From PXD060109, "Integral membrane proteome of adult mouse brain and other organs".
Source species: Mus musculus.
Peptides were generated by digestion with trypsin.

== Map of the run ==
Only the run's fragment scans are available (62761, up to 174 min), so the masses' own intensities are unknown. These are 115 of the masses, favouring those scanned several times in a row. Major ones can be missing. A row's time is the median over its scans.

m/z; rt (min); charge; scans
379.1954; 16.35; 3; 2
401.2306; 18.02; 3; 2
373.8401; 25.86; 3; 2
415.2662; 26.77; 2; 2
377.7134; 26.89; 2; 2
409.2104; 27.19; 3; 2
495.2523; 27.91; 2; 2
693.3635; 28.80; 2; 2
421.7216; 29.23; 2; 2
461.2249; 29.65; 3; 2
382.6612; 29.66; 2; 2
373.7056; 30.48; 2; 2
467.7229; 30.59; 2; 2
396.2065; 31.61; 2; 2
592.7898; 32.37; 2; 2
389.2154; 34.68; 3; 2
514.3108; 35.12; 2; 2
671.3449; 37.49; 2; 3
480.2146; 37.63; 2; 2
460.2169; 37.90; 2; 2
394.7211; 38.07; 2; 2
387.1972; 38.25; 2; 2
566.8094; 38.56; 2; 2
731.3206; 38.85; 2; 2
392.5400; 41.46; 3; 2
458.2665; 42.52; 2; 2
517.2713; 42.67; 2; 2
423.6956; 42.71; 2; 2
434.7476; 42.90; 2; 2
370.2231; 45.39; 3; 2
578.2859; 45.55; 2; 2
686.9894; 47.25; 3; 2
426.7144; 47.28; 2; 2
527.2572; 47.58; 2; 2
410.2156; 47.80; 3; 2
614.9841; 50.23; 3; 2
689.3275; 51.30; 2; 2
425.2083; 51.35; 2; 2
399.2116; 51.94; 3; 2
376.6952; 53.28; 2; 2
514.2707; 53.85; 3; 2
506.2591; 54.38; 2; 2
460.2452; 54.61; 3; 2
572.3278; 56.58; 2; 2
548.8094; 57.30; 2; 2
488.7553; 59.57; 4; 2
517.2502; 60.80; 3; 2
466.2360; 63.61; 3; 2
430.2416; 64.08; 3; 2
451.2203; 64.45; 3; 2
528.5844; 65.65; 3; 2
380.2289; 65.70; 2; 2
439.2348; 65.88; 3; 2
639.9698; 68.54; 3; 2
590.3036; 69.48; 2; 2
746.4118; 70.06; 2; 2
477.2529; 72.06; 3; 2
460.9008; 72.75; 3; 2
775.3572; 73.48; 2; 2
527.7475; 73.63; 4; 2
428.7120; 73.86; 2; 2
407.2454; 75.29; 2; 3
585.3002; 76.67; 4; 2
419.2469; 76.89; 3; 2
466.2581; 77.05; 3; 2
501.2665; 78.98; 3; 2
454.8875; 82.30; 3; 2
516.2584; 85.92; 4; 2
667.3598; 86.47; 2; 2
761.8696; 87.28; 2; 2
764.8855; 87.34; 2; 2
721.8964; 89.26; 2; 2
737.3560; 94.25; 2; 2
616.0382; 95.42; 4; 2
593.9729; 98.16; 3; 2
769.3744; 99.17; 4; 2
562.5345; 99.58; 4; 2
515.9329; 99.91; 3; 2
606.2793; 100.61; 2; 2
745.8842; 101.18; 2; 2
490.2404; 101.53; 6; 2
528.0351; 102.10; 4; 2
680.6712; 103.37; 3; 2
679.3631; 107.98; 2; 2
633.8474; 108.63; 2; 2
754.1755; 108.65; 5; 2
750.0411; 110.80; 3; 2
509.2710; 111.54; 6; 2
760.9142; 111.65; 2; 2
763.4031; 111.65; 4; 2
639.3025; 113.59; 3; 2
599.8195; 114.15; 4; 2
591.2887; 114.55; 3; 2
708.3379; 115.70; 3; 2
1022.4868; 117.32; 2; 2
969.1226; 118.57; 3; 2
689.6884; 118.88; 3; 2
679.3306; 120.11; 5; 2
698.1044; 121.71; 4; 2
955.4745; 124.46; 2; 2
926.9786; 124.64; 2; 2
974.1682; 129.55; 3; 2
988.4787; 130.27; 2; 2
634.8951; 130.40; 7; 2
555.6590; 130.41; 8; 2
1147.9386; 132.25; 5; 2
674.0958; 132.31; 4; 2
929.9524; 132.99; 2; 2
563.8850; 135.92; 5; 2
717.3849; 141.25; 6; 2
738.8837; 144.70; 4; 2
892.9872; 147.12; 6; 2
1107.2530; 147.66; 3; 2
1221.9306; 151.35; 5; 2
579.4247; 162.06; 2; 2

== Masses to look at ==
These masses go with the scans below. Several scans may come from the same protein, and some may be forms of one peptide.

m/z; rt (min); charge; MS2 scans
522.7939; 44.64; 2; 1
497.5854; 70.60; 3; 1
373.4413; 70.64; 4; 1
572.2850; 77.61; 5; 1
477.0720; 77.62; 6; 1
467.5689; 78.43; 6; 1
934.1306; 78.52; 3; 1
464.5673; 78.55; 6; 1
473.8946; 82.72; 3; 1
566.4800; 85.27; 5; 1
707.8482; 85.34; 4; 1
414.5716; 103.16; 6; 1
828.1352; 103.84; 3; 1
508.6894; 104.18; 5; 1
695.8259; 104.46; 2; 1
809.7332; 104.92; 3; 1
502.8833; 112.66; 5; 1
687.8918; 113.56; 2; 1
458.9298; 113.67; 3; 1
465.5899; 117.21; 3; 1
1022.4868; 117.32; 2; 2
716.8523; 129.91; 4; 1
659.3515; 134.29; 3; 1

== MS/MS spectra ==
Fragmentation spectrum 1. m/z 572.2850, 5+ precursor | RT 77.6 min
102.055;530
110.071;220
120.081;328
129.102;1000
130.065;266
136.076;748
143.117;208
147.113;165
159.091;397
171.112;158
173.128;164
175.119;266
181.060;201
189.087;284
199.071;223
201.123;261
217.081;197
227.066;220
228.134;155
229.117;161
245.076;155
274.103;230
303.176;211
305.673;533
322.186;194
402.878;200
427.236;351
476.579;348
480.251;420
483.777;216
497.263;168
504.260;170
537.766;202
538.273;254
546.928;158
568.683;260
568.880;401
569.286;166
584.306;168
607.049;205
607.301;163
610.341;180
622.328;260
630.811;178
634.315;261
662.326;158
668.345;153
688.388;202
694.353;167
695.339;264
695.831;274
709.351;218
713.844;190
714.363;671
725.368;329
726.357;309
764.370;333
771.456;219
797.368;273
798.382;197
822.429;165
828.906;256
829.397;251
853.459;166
Interpretation: EDESIRPFKVETSDEEIKDLH[+57.0215]QR
Est. probability: 90%
Protein: Epoxide hydrolase 1 (Ephx1, Q9D379)
Labelled peaks: a1 = 102.055 | immonium H = 110.071 | immonium F = 120.081 | y1 = 175.119 | a2 = 217.081 | b2-H2O = 227.066 | b2 = 245.076 | y2 = 303.176 | y4^2 = 305.673 | y6^2 = 427.236 | y7^2 = 483.777 | y3 = 497.263 | precursor-H2O^5 = 568.683 | precursor-NH3^5 = 568.880 | y4 = 610.341 | y11^2 = 713.844 | y5 = 725.368 | y12^2 = 764.370 | y13^2 = 828.906 | y6 = 853.459

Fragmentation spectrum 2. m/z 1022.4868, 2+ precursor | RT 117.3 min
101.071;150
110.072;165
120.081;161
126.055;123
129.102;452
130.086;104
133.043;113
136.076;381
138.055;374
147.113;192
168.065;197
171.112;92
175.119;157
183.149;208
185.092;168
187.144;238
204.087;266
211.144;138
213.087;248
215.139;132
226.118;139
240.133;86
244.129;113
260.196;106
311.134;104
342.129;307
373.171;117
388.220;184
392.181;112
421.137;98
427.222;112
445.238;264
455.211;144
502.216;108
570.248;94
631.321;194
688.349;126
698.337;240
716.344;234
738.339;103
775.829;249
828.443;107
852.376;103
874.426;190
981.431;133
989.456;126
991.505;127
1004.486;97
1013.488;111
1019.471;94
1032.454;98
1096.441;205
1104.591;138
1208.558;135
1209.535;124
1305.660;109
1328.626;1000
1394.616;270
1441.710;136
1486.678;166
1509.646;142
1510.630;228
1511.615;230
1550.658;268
Interpretation: DKEETLPLEDGWWGPGSK
Est. probability: 99%
Protein: Epoxide hydrolase 1 (Ephx1, Q9D379)
Labelled peaks: y1-H2O = 129.102 | y1-NH3 = 130.086 | y1 = 147.113 | b2-H2O = 226.118 | b2 = 244.129 | b3 = 373.171 | y4 = 388.220 | y5 = 445.238 | internal PLED = 455.211 | b4 = 502.216 | y6 = 631.321 | a6 = 688.349 | b6-H2O = 698.337 | b6 = 716.344 | y8 = 874.426 | y9 = 989.456 | precursor-H2O^2 = 1013.488 | y12 = 1328.626 | y13 = 1441.710

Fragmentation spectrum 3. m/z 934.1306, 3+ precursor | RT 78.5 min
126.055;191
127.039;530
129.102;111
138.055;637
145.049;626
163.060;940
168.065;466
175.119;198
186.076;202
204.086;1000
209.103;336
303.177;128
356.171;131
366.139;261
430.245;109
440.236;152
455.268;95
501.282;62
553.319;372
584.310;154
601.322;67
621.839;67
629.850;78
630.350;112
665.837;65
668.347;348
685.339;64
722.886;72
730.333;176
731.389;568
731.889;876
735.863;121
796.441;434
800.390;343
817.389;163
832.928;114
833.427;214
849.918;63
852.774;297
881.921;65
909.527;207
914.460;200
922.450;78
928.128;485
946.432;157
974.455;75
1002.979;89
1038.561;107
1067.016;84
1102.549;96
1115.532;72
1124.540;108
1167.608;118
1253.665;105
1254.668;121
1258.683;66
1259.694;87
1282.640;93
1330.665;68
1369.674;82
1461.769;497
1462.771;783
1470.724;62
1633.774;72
Relative to scan 1, this peptide measures about 57.02 Da lighter. Recurring here: scan 1's y1 and y2. Moved by the same mass, divided by the ion's charge: that scan's y3 to 440.236, y4 to 553.319, y5 to 668.347, y6 to 796.441, y7^2 to 455.268.
Interpretation: EDESIRPFKVETSDEEIKDLHQR
Est. probability: 99%
Protein: Epoxide hydrolase 1 (Ephx1, Q9D379)
Labelled peaks: y1 = 175.119 | y2 = 303.177 | y3 = 440.236 | y7^2 = 455.268 | y4 = 553.319 | y9^2 = 584.310 | b10^2 = 601.322 | b11^2 = 665.837 | y5 = 668.347 | y11^2 = 685.339 | b6 = 730.333 | y12^2 = 735.863 | y6 = 796.441 | y13^2 = 800.390 | b14^2 = 817.389 | y14^2 = 849.918 | y21^3 = 852.774 | y7 = 909.527 | precursor-H2O^3 = 928.128 | b16^2 = 946.432 | b8 = 974.455 | b17^2 = 1002.979 | y8 = 1038.561 | b18^2 = 1067.016 | b9 = 1102.549 | b19-H2O^2 = 1115.532 | b19^2 = 1124.540 | y9 = 1167.608 | y10 = 1282.640 | b11 = 1330.665 | y11 = 1369.674 | y12 = 1470.724 | b14 = 1633.774

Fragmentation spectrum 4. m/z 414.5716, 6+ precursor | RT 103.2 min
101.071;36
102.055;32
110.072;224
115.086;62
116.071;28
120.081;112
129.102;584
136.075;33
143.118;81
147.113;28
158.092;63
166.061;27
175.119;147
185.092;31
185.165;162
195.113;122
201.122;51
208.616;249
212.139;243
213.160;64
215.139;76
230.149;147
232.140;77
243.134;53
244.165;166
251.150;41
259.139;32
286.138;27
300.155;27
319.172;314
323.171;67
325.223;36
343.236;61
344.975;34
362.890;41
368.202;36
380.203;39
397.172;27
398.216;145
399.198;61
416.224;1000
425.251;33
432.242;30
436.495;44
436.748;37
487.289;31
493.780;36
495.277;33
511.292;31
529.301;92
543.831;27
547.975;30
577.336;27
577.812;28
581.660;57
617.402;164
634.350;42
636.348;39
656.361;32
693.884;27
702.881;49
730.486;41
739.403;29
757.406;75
Interpretation: TKIEGLDIHFIHVKPPQLPSGR
Est. probability: 99%
Protein: Epoxide hydrolase 1 (Ephx1, Q9D379)
Labelled peaks: immonium Q = 101.071 | immonium E = 102.055 | immonium H = 110.072 | immonium F = 120.081 | y1-NH3 = 158.092 | y1 = 175.119 | internal PS = 185.092 | internal PP = 195.113 | y4^2 = 208.616 | b2-H2O = 212.139 | internal IE-CO = 215.139 | b2 = 230.149 | y2 = 232.140 | internal IE = 243.134 | internal IH = 251.150 | internal GLD = 286.138 | internal IEG = 300.155 | y3 = 319.172 | internal PPQ = 323.171 | b3-H2O = 325.223 | b3 = 343.236 | y4-H2O = 398.216 | y4-NH3 = 399.198 | y4 = 416.224 | b9-H2O^2 = 495.277 | b5 = 529.301 | b10^2 = 577.812 | b11^2 = 634.350 | b12-H2O^2 = 693.884 | b12^2 = 702.881 | b7-H2O = 739.403 | b7 = 757.406

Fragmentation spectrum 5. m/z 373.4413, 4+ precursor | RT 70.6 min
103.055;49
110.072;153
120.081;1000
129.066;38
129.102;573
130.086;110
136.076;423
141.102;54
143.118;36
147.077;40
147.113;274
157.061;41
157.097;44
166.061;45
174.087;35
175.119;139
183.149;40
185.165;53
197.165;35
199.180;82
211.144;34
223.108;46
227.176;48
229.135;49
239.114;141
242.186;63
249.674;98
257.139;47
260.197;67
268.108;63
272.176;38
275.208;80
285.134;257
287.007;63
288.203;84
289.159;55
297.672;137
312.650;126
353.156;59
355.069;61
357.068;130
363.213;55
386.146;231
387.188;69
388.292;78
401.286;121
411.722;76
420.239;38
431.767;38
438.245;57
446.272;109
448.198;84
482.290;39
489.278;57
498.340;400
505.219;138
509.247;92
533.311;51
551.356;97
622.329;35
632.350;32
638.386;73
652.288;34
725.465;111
Interpretation: FHYGFNSSYLKK
Est. probability: 99%
Protein: Epoxide hydrolase 1 (Ephx1, Q9D379)
Labelled peaks: immonium H = 110.072 | immonium F = 120.081 | y1-H2O = 129.102 | y1-NH3 = 130.086 | immonium Y = 136.076 | y1 = 147.113 | internal LK = 242.186 | a2 = 257.139 | y2 = 275.208 | b2 = 285.134 | y6^2 = 363.213 | y3 = 388.292 | y7-NH3^2 = 411.722 | y7^2 = 420.239 | b3 = 448.198 | b4 = 505.219 | y4 = 551.356 | y5 = 638.386 | b5 = 652.288
Probably co-isolated: GVTHNIPLLR, 3+, precursor 373.89. Ions: b2 = 157.097 | y1 = 175.119 | y2 = 288.203 | y3 = 401.286 | y4 = 498.340 | b5 = 509.247 | b6 = 622.329 | y6 = 725.465

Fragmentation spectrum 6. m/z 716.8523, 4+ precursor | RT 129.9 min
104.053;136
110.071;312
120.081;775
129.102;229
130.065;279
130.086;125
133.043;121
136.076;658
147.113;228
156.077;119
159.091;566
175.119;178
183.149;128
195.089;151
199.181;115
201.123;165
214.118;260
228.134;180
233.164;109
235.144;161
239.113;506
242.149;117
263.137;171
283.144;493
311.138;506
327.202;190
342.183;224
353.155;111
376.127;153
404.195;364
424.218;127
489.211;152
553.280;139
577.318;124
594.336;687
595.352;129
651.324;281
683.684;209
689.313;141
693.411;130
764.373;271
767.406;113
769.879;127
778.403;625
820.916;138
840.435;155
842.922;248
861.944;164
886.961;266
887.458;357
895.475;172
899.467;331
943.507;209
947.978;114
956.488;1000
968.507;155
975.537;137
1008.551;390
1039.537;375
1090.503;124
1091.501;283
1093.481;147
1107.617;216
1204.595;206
Interpretation: FYIQGGDWGSLIC[+57.0215]TNIAQM[+15.9949]VPNHVK
Est. probability: 90%
Protein: Epoxide hydrolase 1 (Ephx1, Q9D379)
Labelled peaks: immonium M = 104.053 | immonium H = 110.071 | immonium F = 120.081 | y1-H2O = 129.102 | y1-NH3 = 130.086 | immonium C(cam) = 133.043 | immonium Y = 136.076 | y1 = 147.113 | immonium W = 159.091 | a2 = 283.144 | b2 = 311.138 | internal C[+57.0215]TN = 376.127 | b3 = 424.218 | internal IC[+57.0215]TN = 489.211 | y5 = 594.336 | y6 = 693.411 | y13^2 = 764.373 | y14^2 = 820.916 | y7 = 840.435 | y8 = 968.507 | y9-CH4SO = 975.537 | y9 = 1039.537 | b10-H2O = 1093.481

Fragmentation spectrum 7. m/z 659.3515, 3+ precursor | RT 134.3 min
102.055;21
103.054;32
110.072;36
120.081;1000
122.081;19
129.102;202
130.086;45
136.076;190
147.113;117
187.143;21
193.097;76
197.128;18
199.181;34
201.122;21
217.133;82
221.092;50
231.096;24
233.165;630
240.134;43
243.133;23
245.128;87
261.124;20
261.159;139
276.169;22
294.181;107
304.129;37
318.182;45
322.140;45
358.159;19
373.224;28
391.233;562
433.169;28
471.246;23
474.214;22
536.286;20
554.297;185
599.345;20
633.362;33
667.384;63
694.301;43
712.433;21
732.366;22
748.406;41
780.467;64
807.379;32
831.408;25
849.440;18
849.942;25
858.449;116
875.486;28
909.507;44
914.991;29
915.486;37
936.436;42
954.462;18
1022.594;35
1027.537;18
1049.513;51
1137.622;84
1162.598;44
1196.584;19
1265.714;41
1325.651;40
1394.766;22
Interpretation: FLGYTEKDLELLYPFK
Est. probability: 99%
Protein: Epoxide hydrolase 1 (Ephx1, Q9D379)
Labelled peaks: immonium E = 102.055 | immonium F = 120.081 | y1-H2O = 129.102 | y1-NH3 = 130.086 | immonium Y = 136.076 | y1 = 147.113 | internal GY-CO = 193.097 | internal PF-CO = 217.133 | internal GY = 221.092 | internal TE = 231.096 | a2 = 233.165 | internal LE = 243.133 | internal PF = 245.128 | internal YP = 261.124 | b2 = 261.159 | y2-H2O = 276.169 | y2 = 294.181 | internal GYT-H2O = 304.129 | b3 = 318.182 | internal GYT = 322.140 | internal DLE = 358.159 | y3-H2O = 373.224 | y3 = 391.233 | internal DLEL = 471.246 | y4-H2O = 536.286 | y4 = 554.297 | y10^2 = 633.362 | y5 = 667.384 | y12^2 = 748.406 | y6 = 780.467 | y14-H2O^2 = 849.440 | y14-NH3^2 = 849.942 | y14^2 = 858.449 | y7 = 909.507 | y15^2 = 914.991 | y15^2 isotope = 915.486 | b8 = 954.462 | y8 = 1022.594 | y9 = 1137.622 | b10 = 1196.584 | y10 = 1265.714 | y11 = 1394.766

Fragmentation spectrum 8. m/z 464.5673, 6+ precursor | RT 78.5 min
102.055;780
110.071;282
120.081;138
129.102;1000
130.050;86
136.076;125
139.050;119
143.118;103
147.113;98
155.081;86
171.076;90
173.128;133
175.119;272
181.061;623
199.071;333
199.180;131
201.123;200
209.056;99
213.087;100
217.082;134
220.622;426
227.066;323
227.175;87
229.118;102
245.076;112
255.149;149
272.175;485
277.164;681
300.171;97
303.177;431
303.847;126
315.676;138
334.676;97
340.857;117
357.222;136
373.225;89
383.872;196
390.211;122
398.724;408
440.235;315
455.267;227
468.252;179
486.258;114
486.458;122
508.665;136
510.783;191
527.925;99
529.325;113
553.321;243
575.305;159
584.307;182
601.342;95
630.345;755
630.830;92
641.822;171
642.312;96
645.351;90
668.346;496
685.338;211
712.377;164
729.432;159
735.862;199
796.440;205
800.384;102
Interpretation: ED[-18.0106]ESIRPFKVETSDEEIKDLHQR
Est. probability: 30%
Close rivals: EDES[-18.0106]IRPFKVETSDEEIKDLHQR (20%); EDE[-18.0106]SIRPFKVETSDEEIKDLHQR (15%); E[-18.0106]DESIRPFKVETSDEEIKDLHQR (10%); anything else (25%)
Positional isomers that this scan does not fully resolve.
Protein: Epoxide hydrolase 1 (Ephx1, Q9D379), if the peptide is right
Labelled peaks for the first candidate: a1 = 102.055 | immonium H = 110.071 | immonium F = 120.081 | internal SI-CO = 173.128 | y1 = 175.119 | a2 = 199.071 | internal SI = 201.123 | b2-H2O = 209.056 | internal ES = 217.082 | y3^2 = 220.622 | b2 = 227.066 | internal VE = 229.118 | internal DE = 245.076 | y4^2 = 277.164 | y2 = 303.177 | y7^3 = 303.847 | y5^2 = 334.676 | internal SIR = 357.222 | internal PFK = 373.225 | y6-NH3^2 = 390.211 | y6^2 = 398.724 | y3 = 440.235 | y7^2 = 455.267 | internal EIKD = 486.258 | y8-H2O^2 = 510.783 | internal RPFK = 529.325 | y4 = 553.321 | y9-H2O^2 = 575.305 | y9^2 = 584.307 | y10^2 = 641.822 | y5 = 668.346 | y11^2 = 685.338 | y12^2 = 735.862 | y6 = 796.440 | y13^2 = 800.384

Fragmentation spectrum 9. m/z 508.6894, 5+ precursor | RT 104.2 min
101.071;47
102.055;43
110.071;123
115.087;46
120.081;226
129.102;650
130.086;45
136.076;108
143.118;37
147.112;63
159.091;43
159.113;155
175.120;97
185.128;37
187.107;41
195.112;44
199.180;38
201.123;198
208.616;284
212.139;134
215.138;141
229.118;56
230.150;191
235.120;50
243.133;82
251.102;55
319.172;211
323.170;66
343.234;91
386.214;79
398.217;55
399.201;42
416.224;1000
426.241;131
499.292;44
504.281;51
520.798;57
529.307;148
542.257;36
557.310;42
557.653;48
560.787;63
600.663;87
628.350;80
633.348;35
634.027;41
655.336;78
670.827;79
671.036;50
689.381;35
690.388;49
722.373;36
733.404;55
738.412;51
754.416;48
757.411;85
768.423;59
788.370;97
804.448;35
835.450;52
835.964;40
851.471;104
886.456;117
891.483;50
Interpretation: TKIEGLDIHFIH[+57.0215]VKPPQLPSGR
Est. probability: 35%
Close rivals: TKIEGLDIHFIHVK[+57.0215]PPQLPSGR (25%); TKIEGLDIH[+57.0215]FIHVKPPQLPSGR (10%); anything else (30%)
Positional isomers that this scan does not fully resolve.
Protein: Epoxide hydrolase 1 (Ephx1, Q9D379), if the peptide is right
Labelled peaks for the first candidate: immonium Q = 101.071 | immonium E = 102.055 | immonium H = 110.071 | immonium F = 120.081 | y1 = 175.120 | internal PP = 195.112 | internal LD-CO = 201.123 | y4^2 = 208.616 | b2-H2O = 212.139 | internal IE-CO = 215.138 | internal LD = 229.118 | b2 = 230.150 | internal IE = 243.133 | y3 = 319.172 | internal PPQ = 323.170 | b3 = 343.234 | y4-H2O = 398.217 | y4-NH3 = 399.201 | y4 = 416.224 | y8^2 = 426.241 | b9^2 = 504.281 | b5 = 529.307 | y14^3 = 557.310 | b16^3 = 628.350 | y16^3 = 633.348 | b17^3 = 671.036 | y7 = 754.416 | b7 = 757.411 | b14-H2O^2 = 835.964 | y8 = 851.471

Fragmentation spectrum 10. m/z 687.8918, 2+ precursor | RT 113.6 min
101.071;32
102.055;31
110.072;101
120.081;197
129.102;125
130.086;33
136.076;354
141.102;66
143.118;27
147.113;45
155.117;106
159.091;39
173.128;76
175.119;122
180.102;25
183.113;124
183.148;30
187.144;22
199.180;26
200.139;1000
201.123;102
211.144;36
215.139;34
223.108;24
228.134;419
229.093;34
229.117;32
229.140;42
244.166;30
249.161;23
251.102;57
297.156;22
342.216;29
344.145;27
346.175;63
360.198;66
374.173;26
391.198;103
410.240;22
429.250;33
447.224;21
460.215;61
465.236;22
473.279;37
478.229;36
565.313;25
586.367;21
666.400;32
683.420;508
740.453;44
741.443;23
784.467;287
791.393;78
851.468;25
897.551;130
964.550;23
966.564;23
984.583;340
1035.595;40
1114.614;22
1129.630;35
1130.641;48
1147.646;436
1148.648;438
Interpretation: NIYSLTPLLGQR
Est. probability: 99%
Protein: Epoxide hydrolase 1 (Ephx1, Q9D379)
Labelled peaks: immonium Q = 101.071 | immonium Y = 136.076 | internal SL-CO = 173.128 | y1 = 175.119 | internal SL-H2O = 183.113 | internal PL-CO = 183.148 | internal LT-CO = 187.144 | a2 = 200.139 | internal SL = 201.123 | internal PL = 211.144 | internal LT = 215.139 | internal YS-CO = 223.108 | b2 = 228.134 | internal YS = 251.102 | y6^2 = 342.216 | y3 = 360.198 | b3-NH3 = 374.173 | b3 = 391.198 | b4-H2O = 460.215 | internal YSLT = 465.236 | y4 = 473.279 | b4 = 478.229 | y5 = 586.367 | y6 = 683.420 | y7 = 784.467 | y8 = 897.551 | y9-H2O = 966.564 | y9 = 984.583 | y10-H2O = 1129.630 | y10-H2O isotope = 1130.641 | y10 = 1147.646 | y10 isotope = 1148.648

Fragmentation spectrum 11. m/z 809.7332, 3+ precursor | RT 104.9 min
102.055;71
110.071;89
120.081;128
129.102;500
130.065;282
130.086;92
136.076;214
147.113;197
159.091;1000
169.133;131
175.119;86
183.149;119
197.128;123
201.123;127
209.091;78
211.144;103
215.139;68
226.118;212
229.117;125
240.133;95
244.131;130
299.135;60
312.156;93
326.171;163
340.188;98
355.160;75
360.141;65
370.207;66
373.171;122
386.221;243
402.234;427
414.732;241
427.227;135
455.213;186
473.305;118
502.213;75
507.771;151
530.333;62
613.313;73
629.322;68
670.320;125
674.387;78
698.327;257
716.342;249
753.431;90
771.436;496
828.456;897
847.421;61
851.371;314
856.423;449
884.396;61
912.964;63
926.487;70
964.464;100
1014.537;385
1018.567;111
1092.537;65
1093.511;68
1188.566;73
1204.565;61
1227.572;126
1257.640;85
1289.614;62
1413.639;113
Relative to scan 2, the neutral mass is about 383.22 Da heavier. Recurring here: scan 2's b2, b3, b4, b6 and y1. Moved by the same mass: scan 2's y4 to 771.436 (y8 here), y5 to 828.456 (y9 here), y6 to 1014.537 (y10 here), y8 to 1257.640 (y12 here).
Interpretation: DKEETLPLEDGWWGPGSKPSAK
Est. probability: 99%
Protein: Epoxide hydrolase 1 (Ephx1, Q9D379)
Labelled peaks: immonium E = 102.055 | y1-H2O = 129.102 | y1-NH3 = 130.086 | y1 = 147.113 | immonium W = 159.091 | internal LP-CO = 183.149 | internal TL-H2O = 197.128 | y2-NH3 = 201.123 | internal LP = 211.144 | internal TL = 215.139 | b2-H2O = 226.118 | b2 = 244.131 | internal GPGS = 299.135 | internal PLE = 340.188 | b3-H2O = 355.160 | internal EET = 360.141 | internal PGSK = 370.207 | b3 = 373.171 | y8^2 = 386.221 | y4 = 402.234 | y9^2 = 414.732 | internal PLED = 455.213 | b4 = 502.213 | y10^2 = 507.771 | y5 = 530.333 | y12^2 = 629.322 | y7 = 674.387 | b6 = 716.342 | y8-H2O = 753.431 | y8 = 771.436 | y9 = 828.456 | y16-H2O^2 = 847.421 | y16^2 = 856.423 | y17^2 = 912.964 | b8 = 926.487 | y10 = 1014.537 | y20^2 = 1092.537 | b11 = 1227.572 | y12 = 1257.640 | b12 = 1413.639

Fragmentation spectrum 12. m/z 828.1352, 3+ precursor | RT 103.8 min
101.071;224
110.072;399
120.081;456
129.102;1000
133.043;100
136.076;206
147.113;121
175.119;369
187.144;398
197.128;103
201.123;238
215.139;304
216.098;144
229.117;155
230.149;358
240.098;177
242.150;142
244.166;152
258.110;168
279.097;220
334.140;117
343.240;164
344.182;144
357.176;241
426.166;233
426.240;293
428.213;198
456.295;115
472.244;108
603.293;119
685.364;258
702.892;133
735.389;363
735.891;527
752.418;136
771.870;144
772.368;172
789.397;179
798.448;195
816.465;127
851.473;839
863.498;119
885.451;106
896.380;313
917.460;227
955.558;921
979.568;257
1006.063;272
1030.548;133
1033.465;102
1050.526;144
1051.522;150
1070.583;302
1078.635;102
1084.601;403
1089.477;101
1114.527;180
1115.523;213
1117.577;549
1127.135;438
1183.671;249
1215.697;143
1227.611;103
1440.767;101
The same neutral mass as scan 4, at another charge. Shared peaks include that scan's b2, b12^2 and y1.
Interpretation: TKIEGLDIHFIHVKPPQLPSGR
Est. probability: 90%
Protein: Epoxide hydrolase 1 (Ephx1, Q9D379)
Labelled peaks: immonium Q = 101.071 | immonium H = 110.072 | immonium F = 120.081 | y1 = 175.119 | b2 = 230.149 | y8^2 = 426.240 | b12^2 = 702.892 | b13^2 = 752.418 | y14-NH3^2 = 798.448 | b14^2 = 816.465 | y8 = 851.473 | y15^2 = 863.498 | y9 = 979.568 | y18^2 = 1006.063 | y19^2 = 1070.583 | y10 = 1078.635 | y20^2 = 1127.135 | y11 = 1215.697

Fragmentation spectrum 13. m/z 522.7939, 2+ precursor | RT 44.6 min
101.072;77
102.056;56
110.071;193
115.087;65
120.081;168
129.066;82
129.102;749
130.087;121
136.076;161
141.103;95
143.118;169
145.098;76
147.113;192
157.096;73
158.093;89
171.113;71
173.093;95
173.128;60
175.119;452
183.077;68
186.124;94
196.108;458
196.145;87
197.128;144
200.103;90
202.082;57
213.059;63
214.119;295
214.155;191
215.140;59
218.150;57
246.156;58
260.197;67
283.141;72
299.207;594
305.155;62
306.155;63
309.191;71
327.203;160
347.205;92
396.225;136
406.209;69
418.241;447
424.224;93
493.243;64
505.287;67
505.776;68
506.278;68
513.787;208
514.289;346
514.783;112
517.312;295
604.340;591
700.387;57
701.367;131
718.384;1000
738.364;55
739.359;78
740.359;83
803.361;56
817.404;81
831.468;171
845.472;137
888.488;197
Interpretation: [+27.9949]-KGLNSVATAR
Est. probability: 90%
Protein: Epoxide hydrolase 1 (Ephx1, Q9D379)
Labelled peaks: a1 = 129.102 | internal GL-CO = 143.118 | internal AT-CO = 145.098 | b1 = 157.096 | y1-NH3 = 158.093 | internal GL = 171.113 | internal AT = 173.093 | y1 = 175.119 | a2 = 186.124 | b2-H2O = 196.108 | internal NS = 202.082 | b2 = 214.119 | y2 = 246.156 | a3 = 299.207 | b3-H2O = 309.191 | b3 = 327.203 | y3 = 347.205 | y4 = 418.241 | b4-NH3 = 424.224 | precursor-H2O^2 = 513.787 | y5 = 517.312 | y6 = 604.340 | y7 = 718.384 | y8 = 831.468 | y9 = 888.488

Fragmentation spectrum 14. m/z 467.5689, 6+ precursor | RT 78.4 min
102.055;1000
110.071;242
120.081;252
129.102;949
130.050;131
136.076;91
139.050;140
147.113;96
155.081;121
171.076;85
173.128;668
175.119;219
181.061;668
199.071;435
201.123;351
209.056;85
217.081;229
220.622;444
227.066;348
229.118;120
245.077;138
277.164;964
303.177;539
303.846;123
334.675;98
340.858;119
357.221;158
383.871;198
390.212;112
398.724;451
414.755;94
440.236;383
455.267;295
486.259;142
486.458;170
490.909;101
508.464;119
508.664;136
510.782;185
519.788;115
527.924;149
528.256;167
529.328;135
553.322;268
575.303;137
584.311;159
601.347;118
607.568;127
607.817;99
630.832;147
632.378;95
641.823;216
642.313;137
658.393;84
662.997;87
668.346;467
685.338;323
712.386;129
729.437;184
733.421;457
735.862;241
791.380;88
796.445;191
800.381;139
Same neutral mass as scan 3, in a different charge state and at about the same time. The peaks in common include that scan's y4, y5, y6, y7^2, y9^2, y11^2, y12^2 and y13^2.
Interpretation: EDESIRPFKVETSDEEIKDLHQR
Est. probability: 99%
Protein: Epoxide hydrolase 1 (Ephx1, Q9D379)
Labelled peaks: a1 = 102.055 | immonium H = 110.071 | immonium F = 120.081 | internal SI-CO = 173.128 | y1 = 175.119 | internal SI = 201.123 | a2 = 217.081 | y3^2 = 220.622 | b2-H2O = 227.066 | internal VE = 229.118 | b2 = 245.077 | y4^2 = 277.164 | y2 = 303.177 | y7^3 = 303.846 | y5^2 = 334.675 | y6-NH3^2 = 390.212 | y6^2 = 398.724 | y3 = 440.236 | y7^2 = 455.267 | internal EIKD = 486.259 | y12^3 = 490.909 | y8-H2O^2 = 510.782 | y8^2 = 519.788 | y4 = 553.322 | y9-H2O^2 = 575.303 | y9^2 = 584.311 | y10^2 = 641.823 | y5 = 668.346 | y11^2 = 685.338 | y12^2 = 735.862 | y13-H2O^2 = 791.380 | y6 = 796.445 | y13^2 = 800.381

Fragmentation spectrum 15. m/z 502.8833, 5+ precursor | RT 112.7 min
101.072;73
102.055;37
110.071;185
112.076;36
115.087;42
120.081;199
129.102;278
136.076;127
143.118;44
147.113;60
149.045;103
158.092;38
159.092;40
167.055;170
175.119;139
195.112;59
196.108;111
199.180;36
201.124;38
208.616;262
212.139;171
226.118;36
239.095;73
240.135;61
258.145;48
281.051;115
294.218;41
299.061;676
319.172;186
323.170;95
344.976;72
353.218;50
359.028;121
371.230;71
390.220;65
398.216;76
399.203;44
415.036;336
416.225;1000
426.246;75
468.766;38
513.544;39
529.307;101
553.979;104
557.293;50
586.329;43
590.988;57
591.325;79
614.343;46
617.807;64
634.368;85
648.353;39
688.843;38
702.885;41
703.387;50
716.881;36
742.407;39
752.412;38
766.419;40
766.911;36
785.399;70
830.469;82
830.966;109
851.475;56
Compared with scan 4, the neutral mass is about 27.99 Da heavier. Recurring here: scan 4's y1, y3, y4 and y4^2. Moved by the same mass, divided by the ion's charge: that scan's b2 to 258.145, b3 to 371.230, b5 to 557.293, b7 to 785.399, b11^2 to 648.353.
Interpretation: [+27.9949]-TKIEGLDIHFIHVKPPQLPSGR
Est. probability: 85%
Close rivals: anything else (15%)
Protein: Epoxide hydrolase 1 (Ephx1, Q9D379)
Labelled peaks: immonium Q = 101.072 | a1 = 102.055 | immonium H = 110.071 | immonium F = 120.081 | y1-NH3 = 158.092 | y1 = 175.119 | internal PP = 195.112 | y4^2 = 208.616 | internal PQ = 226.118 | b2-H2O = 240.135 | b2 = 258.145 | y3 = 319.172 | internal PPQ = 323.170 | b3-H2O = 353.218 | b3 = 371.230 | y4-H2O = 398.216 | y4 = 416.225 | y5 = 529.307 | b14^3 = 553.979 | b5 = 557.293 | b15^3 = 586.329 | y16^3 = 614.343 | b11^2 = 648.353 | b12^2 = 716.881 | b13^2 = 766.419 | b7 = 785.399 | b14^2 = 830.469 | b14^2 isotope = 830.966 | y8 = 851.475

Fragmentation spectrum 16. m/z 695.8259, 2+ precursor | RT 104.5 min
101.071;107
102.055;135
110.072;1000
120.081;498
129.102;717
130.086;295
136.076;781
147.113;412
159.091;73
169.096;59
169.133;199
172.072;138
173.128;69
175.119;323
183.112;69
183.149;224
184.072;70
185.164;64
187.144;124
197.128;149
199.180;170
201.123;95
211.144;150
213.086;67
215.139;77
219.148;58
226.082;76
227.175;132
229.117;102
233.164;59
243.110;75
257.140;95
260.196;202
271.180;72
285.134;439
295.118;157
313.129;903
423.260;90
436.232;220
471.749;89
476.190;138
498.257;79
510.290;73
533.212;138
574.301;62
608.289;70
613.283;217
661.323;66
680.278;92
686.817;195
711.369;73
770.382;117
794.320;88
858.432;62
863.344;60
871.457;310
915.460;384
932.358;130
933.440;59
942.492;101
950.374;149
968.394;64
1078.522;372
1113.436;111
Interpretation: [+27.9949]-FHYGFNSSYLK
Est. probability: 85%
Close rivals: anything else (15%)
Protein: Epoxide hydrolase 1 (Ephx1, Q9D379)
Labelled peaks: immonium H = 110.072 | immonium F = 120.081 | y1-H2O = 129.102 | y1-NH3 = 130.086 | immonium Y = 136.076 | y1 = 147.113 | y2 = 260.196 | a2 = 285.134 | b2-H2O = 295.118 | b2 = 313.129 | y3 = 423.260 | b3 = 476.190 | y4 = 510.290 | b4 = 533.212 | y10^2 = 608.289 | b5 = 680.278 | precursor-H2O^2 = 686.817 | y6 = 711.369 | b6 = 794.320 | y7 = 858.432 | b7-H2O = 863.344 | y8 = 915.460 | b8-H2O = 950.374 | b8 = 968.394 | y9 = 1078.522 | b9-H2O = 1113.436

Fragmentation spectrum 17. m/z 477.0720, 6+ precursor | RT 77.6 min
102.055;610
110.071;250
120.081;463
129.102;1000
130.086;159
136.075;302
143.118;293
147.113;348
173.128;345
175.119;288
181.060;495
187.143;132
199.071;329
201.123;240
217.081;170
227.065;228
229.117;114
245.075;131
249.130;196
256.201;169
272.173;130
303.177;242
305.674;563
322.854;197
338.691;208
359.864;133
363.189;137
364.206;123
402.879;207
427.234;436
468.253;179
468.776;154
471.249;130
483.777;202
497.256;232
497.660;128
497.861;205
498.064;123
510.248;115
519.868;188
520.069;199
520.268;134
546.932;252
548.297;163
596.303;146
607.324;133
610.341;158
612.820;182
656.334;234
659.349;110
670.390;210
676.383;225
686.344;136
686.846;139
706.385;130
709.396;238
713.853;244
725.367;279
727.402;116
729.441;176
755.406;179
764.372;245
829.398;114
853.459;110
The same neutral mass as scan 1, in a different charge state and at about the same time. Recurring here: scan 1's y4, y4^2, y5, y6, y6^2, y7^2, y11^2 and y12^2.
Interpretation: EDESIRPFKVETSDEEIKDLH[+57.0215]QR
Est. probability: 90%
Protein: Epoxide hydrolase 1 (Ephx1, Q9D379)
Labelled peaks: a1 = 102.055 | immonium H = 110.071 | immonium F = 120.081 | y1 = 175.119 | a2 = 217.081 | b2-H2O = 227.065 | b2 = 245.075 | y3^2 = 249.130 | y2 = 303.177 | y4^2 = 305.674 | y7^3 = 322.854 | y5^2 = 363.189 | y6^2 = 427.234 | y7^2 = 483.777 | y3 = 497.256 | y8^2 = 548.297 | y4 = 610.341 | y9^2 = 612.820 | y11^2 = 713.853 | y5 = 725.367 | y12^2 = 764.372 | y6 = 853.459

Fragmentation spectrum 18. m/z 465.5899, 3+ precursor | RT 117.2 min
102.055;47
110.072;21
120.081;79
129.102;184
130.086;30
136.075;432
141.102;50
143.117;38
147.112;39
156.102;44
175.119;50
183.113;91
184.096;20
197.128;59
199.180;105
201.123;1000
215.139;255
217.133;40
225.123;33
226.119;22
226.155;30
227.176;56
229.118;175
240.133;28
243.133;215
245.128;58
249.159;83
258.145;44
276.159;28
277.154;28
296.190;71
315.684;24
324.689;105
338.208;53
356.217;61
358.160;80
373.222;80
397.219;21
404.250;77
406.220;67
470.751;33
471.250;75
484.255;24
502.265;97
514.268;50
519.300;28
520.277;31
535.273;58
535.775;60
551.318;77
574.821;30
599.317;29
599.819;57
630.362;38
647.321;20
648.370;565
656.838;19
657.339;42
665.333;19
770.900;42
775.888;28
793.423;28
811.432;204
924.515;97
Interpretation: DLELLYPFKEK
Est. probability: 99%
Protein: Epoxide hydrolase 1 (Ephx1, Q9D379)
Labelled peaks: immonium E = 102.055 | immonium F = 120.081 | y1-H2O = 129.102 | y1-NH3 = 130.086 | immonium Y = 136.075 | y1 = 147.112 | internal LL-CO = 199.180 | a2 = 201.123 | internal LE-CO = 215.139 | internal PF-CO = 217.133 | internal LE-H2O = 225.123 | internal LL = 227.176 | b2 = 229.118 | internal LE = 243.133 | internal PF = 245.128 | internal LY-CO = 249.159 | y2-H2O = 258.145 | internal LY = 277.154 | y5-H2O^2 = 315.684 | y5^2 = 324.689 | internal LEL-H2O = 338.208 | internal LEL = 356.217 | b3 = 358.160 | internal PFK = 373.222 | y6-H2O^2 = 397.219 | y3 = 404.250 | y6^2 = 406.220 | internal PFKE = 502.265 | y8^2 = 519.300 | y4 = 551.318 | y9-H2O^2 = 574.821 | y5-H2O = 630.362 | y5 = 648.370 | y6-H2O = 793.423 | y6 = 811.432 | y7 = 924.515

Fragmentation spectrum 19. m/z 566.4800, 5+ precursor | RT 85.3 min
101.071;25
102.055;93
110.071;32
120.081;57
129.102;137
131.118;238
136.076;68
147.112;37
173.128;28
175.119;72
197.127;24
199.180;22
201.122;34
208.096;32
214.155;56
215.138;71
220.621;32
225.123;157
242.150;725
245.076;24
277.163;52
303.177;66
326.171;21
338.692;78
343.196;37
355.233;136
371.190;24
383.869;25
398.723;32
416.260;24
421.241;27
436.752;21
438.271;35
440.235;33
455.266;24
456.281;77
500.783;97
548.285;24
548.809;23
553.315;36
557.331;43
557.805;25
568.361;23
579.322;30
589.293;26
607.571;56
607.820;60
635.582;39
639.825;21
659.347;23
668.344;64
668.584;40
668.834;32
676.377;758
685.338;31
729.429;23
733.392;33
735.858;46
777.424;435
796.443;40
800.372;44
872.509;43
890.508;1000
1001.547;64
Interpretation: EDESIRPFK[+27.9949]VETSDEEIKDLHQR
Est. probability: 25%
Close rivals: [+27.9949]-EDESIRPFKVETSDEEIKDLHQR (5%); anything else (70%)
Positional isomers that this scan does not fully resolve.
Protein: Epoxide hydrolase 1 (Ephx1, Q9D379), if the peptide is right
Labelled peaks for the first candidate: immonium Q = 101.071 | a1 = 102.055 | immonium H = 110.071 | immonium F = 120.081 | y1 = 175.119 | y3^2 = 220.621 | b2 = 245.076 | y4^2 = 277.163 | y2 = 303.177 | y6^2 = 398.723 | y3 = 440.235 | y7^2 = 455.266 | y4 = 553.315 | y5 = 668.344 | y11^2 = 685.338 | y12^2 = 735.858 | y6 = 796.443 | y13^2 = 800.372

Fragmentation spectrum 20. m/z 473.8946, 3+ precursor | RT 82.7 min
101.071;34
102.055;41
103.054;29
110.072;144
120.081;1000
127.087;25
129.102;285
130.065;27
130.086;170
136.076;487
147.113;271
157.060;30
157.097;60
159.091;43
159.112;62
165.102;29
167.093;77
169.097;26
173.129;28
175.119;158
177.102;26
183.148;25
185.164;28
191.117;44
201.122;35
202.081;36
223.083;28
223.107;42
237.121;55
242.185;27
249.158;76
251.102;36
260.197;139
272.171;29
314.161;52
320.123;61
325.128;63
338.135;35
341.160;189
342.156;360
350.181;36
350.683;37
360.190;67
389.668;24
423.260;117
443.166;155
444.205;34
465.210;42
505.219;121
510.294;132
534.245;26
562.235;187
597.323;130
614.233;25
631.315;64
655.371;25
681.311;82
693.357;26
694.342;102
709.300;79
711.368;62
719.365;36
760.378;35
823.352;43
Compared with scan 16, the neutral mass is about 29.02 Da heavier. Recurring here: that scan's y1, y2, y3, y4 and y6. Moved by the same mass: scan 16's b2 to 342.156, b3 to 505.219, b4 to 562.235, b6 to 823.352.
Interpretation: FH[+57.0215]YGFNSSYLK
Est. probability: 50%
Close rivals: [+57.0215]-FHYGFNSSYLK (25%); anything else (25%)
Positional isomers that this scan does not fully resolve.
Protein: Epoxide hydrolase 1 (Ephx1, Q9D379), if the peptide is right
Labelled peaks for the first candidate: immonium H = 110.072 | immonium F = 120.081 | y1-H2O = 129.102 | y1-NH3 = 130.086 | immonium Y = 136.076 | y1 = 147.113 | internal NS = 202.081 | internal SY-CO = 223.107 | y2-H2O = 242.185 | internal SY = 251.102 | y2 = 260.197 | a2 = 314.161 | internal SSY-H2O = 320.123 | internal SSY = 338.135 | b2 = 342.156 | y3 = 423.260 | b3 = 505.219 | y4 = 510.294 | a4 = 534.245 | b4 = 562.235 | y5 = 597.323 | y6-H2O = 693.357 | y6-NH3 = 694.342 | y6 = 711.368 | b6 = 823.352

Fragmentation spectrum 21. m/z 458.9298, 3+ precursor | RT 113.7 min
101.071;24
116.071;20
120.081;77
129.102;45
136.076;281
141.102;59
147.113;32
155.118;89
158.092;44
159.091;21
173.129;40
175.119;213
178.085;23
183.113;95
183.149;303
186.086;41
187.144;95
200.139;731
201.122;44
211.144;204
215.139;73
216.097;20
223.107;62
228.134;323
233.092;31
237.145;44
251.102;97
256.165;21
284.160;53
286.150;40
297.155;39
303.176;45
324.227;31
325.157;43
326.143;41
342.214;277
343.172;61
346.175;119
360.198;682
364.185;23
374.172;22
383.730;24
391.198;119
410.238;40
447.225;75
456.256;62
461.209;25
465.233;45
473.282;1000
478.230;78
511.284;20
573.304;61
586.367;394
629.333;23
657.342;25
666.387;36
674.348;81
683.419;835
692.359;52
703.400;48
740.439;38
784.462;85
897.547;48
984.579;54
The same neutral mass as scan 10, at another charge and at about the same time. Recurring here: that scan's y3, y4, y5, y6, y6^2, y7, y8 and y9.
Interpretation: NIYSLTPLLGQR
Est. probability: 99%
Protein: Epoxide hydrolase 1 (Ephx1, Q9D379)
Labelled peaks: immonium Q = 101.071 | immonium Y = 136.076 | y1-NH3 = 158.092 | internal SL-CO = 173.129 | y1 = 175.119 | internal SL-H2O = 183.113 | internal PL-CO = 183.149 | internal GQ = 186.086 | internal LT-CO = 187.144 | a2 = 200.139 | internal SL = 201.122 | internal PL = 211.144 | internal LT = 215.139 | internal YS-CO = 223.107 | b2 = 228.134 | internal YS-H2O = 233.092 | y4^2 = 237.145 | internal YS = 251.102 | y2-NH3 = 286.150 | y2 = 303.176 | internal PLL = 324.227 | y6^2 = 342.214 | y3-NH3 = 343.172 | internal IYS-H2O = 346.175 | y3 = 360.198 | internal IYS = 364.185 | b3-NH3 = 374.172 | y7-H2O^2 = 383.730 | b3 = 391.198 | y4-NH3 = 456.256 | internal YSLT = 465.233 | y4 = 473.282 | b4 = 478.230 | b5-H2O = 573.304 | y5 = 586.367 | y6-NH3 = 666.387 | b6-H2O = 674.348 | y6 = 683.419 | b6 = 692.359 | y7 = 784.462 | y8 = 897.547 | y9 = 984.579

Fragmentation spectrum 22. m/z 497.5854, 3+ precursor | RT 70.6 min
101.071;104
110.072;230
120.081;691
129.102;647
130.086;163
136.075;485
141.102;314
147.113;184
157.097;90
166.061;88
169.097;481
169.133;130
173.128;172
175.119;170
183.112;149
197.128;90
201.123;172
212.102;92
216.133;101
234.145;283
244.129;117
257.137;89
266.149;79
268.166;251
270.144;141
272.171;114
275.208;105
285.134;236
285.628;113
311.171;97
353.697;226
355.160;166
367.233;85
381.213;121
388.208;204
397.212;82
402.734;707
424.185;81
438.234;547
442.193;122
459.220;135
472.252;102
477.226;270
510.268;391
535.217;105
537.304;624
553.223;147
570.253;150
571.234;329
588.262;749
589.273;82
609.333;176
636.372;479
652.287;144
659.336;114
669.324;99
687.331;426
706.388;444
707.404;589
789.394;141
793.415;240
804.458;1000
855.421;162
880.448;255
Same neutral mass as scan 5, in a different charge state and at about the same time. The peaks in common include that scan's b2, b5, y1 and y2.
Interpretation: FHYGFNSSYLKK
Est. probability: 90%
Protein: Epoxide hydrolase 1 (Ephx1, Q9D379)
Labelled peaks: immonium H = 110.072 | immonium F = 120.081 | y1-H2O = 129.102 | y1-NH3 = 130.086 | immonium Y = 136.075 | y1 = 147.113 | a2 = 257.137 | y2 = 275.208 | b2 = 285.134 | b5 = 652.287 | y6-H2O = 707.404
Probably co-isolated: KDESQVPAVVGFSK, 3+, precursor 497.60. Ions: y2 = 234.145 | b2 = 244.129 | y3 = 381.213 | y4 = 438.234 | y5 = 537.304 | b5 = 588.262 | y6 = 636.372 | b6 = 687.331 | y8 = 804.458 | b8 = 855.421

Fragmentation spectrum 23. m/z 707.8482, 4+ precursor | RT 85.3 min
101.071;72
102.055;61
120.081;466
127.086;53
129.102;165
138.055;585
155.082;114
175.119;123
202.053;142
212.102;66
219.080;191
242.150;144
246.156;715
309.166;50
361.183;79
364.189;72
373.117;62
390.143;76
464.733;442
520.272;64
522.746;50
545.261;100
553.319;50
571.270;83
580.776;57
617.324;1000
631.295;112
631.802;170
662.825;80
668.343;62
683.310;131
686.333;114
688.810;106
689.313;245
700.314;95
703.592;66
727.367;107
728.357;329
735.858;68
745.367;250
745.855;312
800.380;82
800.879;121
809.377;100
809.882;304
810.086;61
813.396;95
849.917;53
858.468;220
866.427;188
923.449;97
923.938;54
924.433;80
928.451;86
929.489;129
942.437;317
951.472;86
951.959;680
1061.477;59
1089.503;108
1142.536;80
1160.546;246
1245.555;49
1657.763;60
Interpretation: not identified

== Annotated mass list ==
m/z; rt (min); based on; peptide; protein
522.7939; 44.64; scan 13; [+27.9949]-KGLNSVATAR; Ephx1
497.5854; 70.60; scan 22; FHYGFNSSYLKK; Ephx1
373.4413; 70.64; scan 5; FHYGFNSSYLKK; Ephx1
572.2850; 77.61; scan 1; EDESIRPFKVETSDEEIKDLH[+57.0215]QR; Ephx1
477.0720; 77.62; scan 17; EDESIRPFKVETSDEEIKDLH[+57.0215]QR; Ephx1
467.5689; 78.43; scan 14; EDESIRPFKVETSDEEIKDLHQR; Ephx1
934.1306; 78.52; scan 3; EDESIRPFKVETSDEEIKDLHQR; Ephx1
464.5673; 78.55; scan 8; ED[-18.0106]ESIRPFKVETSDEEIKDLHQR (only a guess); Ephx1, if the peptide is right
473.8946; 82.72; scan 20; FH[+57.0215]YGFNSSYLK (uncertain); Ephx1, if the peptide is right
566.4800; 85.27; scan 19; EDESIRPFK[+27.9949]VETSDEEIKDLHQR (only a guess); Ephx1, if the peptide is right
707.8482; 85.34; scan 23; unlabelled; -
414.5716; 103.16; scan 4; TKIEGLDIHFIHVKPPQLPSGR; Ephx1
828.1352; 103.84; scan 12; TKIEGLDIHFIHVKPPQLPSGR; Ephx1
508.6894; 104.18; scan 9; TKIEGLDIHFIH[+57.0215]VKPPQLPSGR (only a guess); Ephx1, if the peptide is right
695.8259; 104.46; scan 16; [+27.9949]-FHYGFNSSYLK; Ephx1
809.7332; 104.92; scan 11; DKEETLPLEDGWWGPGSKPSAK; Ephx1
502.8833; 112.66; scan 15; [+27.9949]-TKIEGLDIHFIHVKPPQLPSGR; Ephx1
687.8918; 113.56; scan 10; NIYSLTPLLGQR; Ephx1
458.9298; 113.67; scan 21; NIYSLTPLLGQR; Ephx1
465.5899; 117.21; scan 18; DLELLYPFKEK; Ephx1
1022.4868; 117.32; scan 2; DKEETLPLEDGWWGPGSK; Ephx1
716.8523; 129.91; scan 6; FYIQGGDWGSLIC[+57.0215]TNIAQM[+15.9949]VPNHVK; Ephx1
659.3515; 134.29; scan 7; FLGYTEKDLELLYPFK; Ephx1

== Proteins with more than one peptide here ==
- Scans 1, 2, 3, 4, 5, 6, 7, 10, 11, 12, 13, 14, 15, 16, 17, 18, 21 and 22: 11 peptides of Epoxide hydrolase 1 (Ephx1, Q9D379). These scans cover residues 22-66, 81-92, 118-139, 197-206, 220-244, 256-267 and 271-288 of its 455 residues. Scans 8, 9, 19 and 20 may belong here too.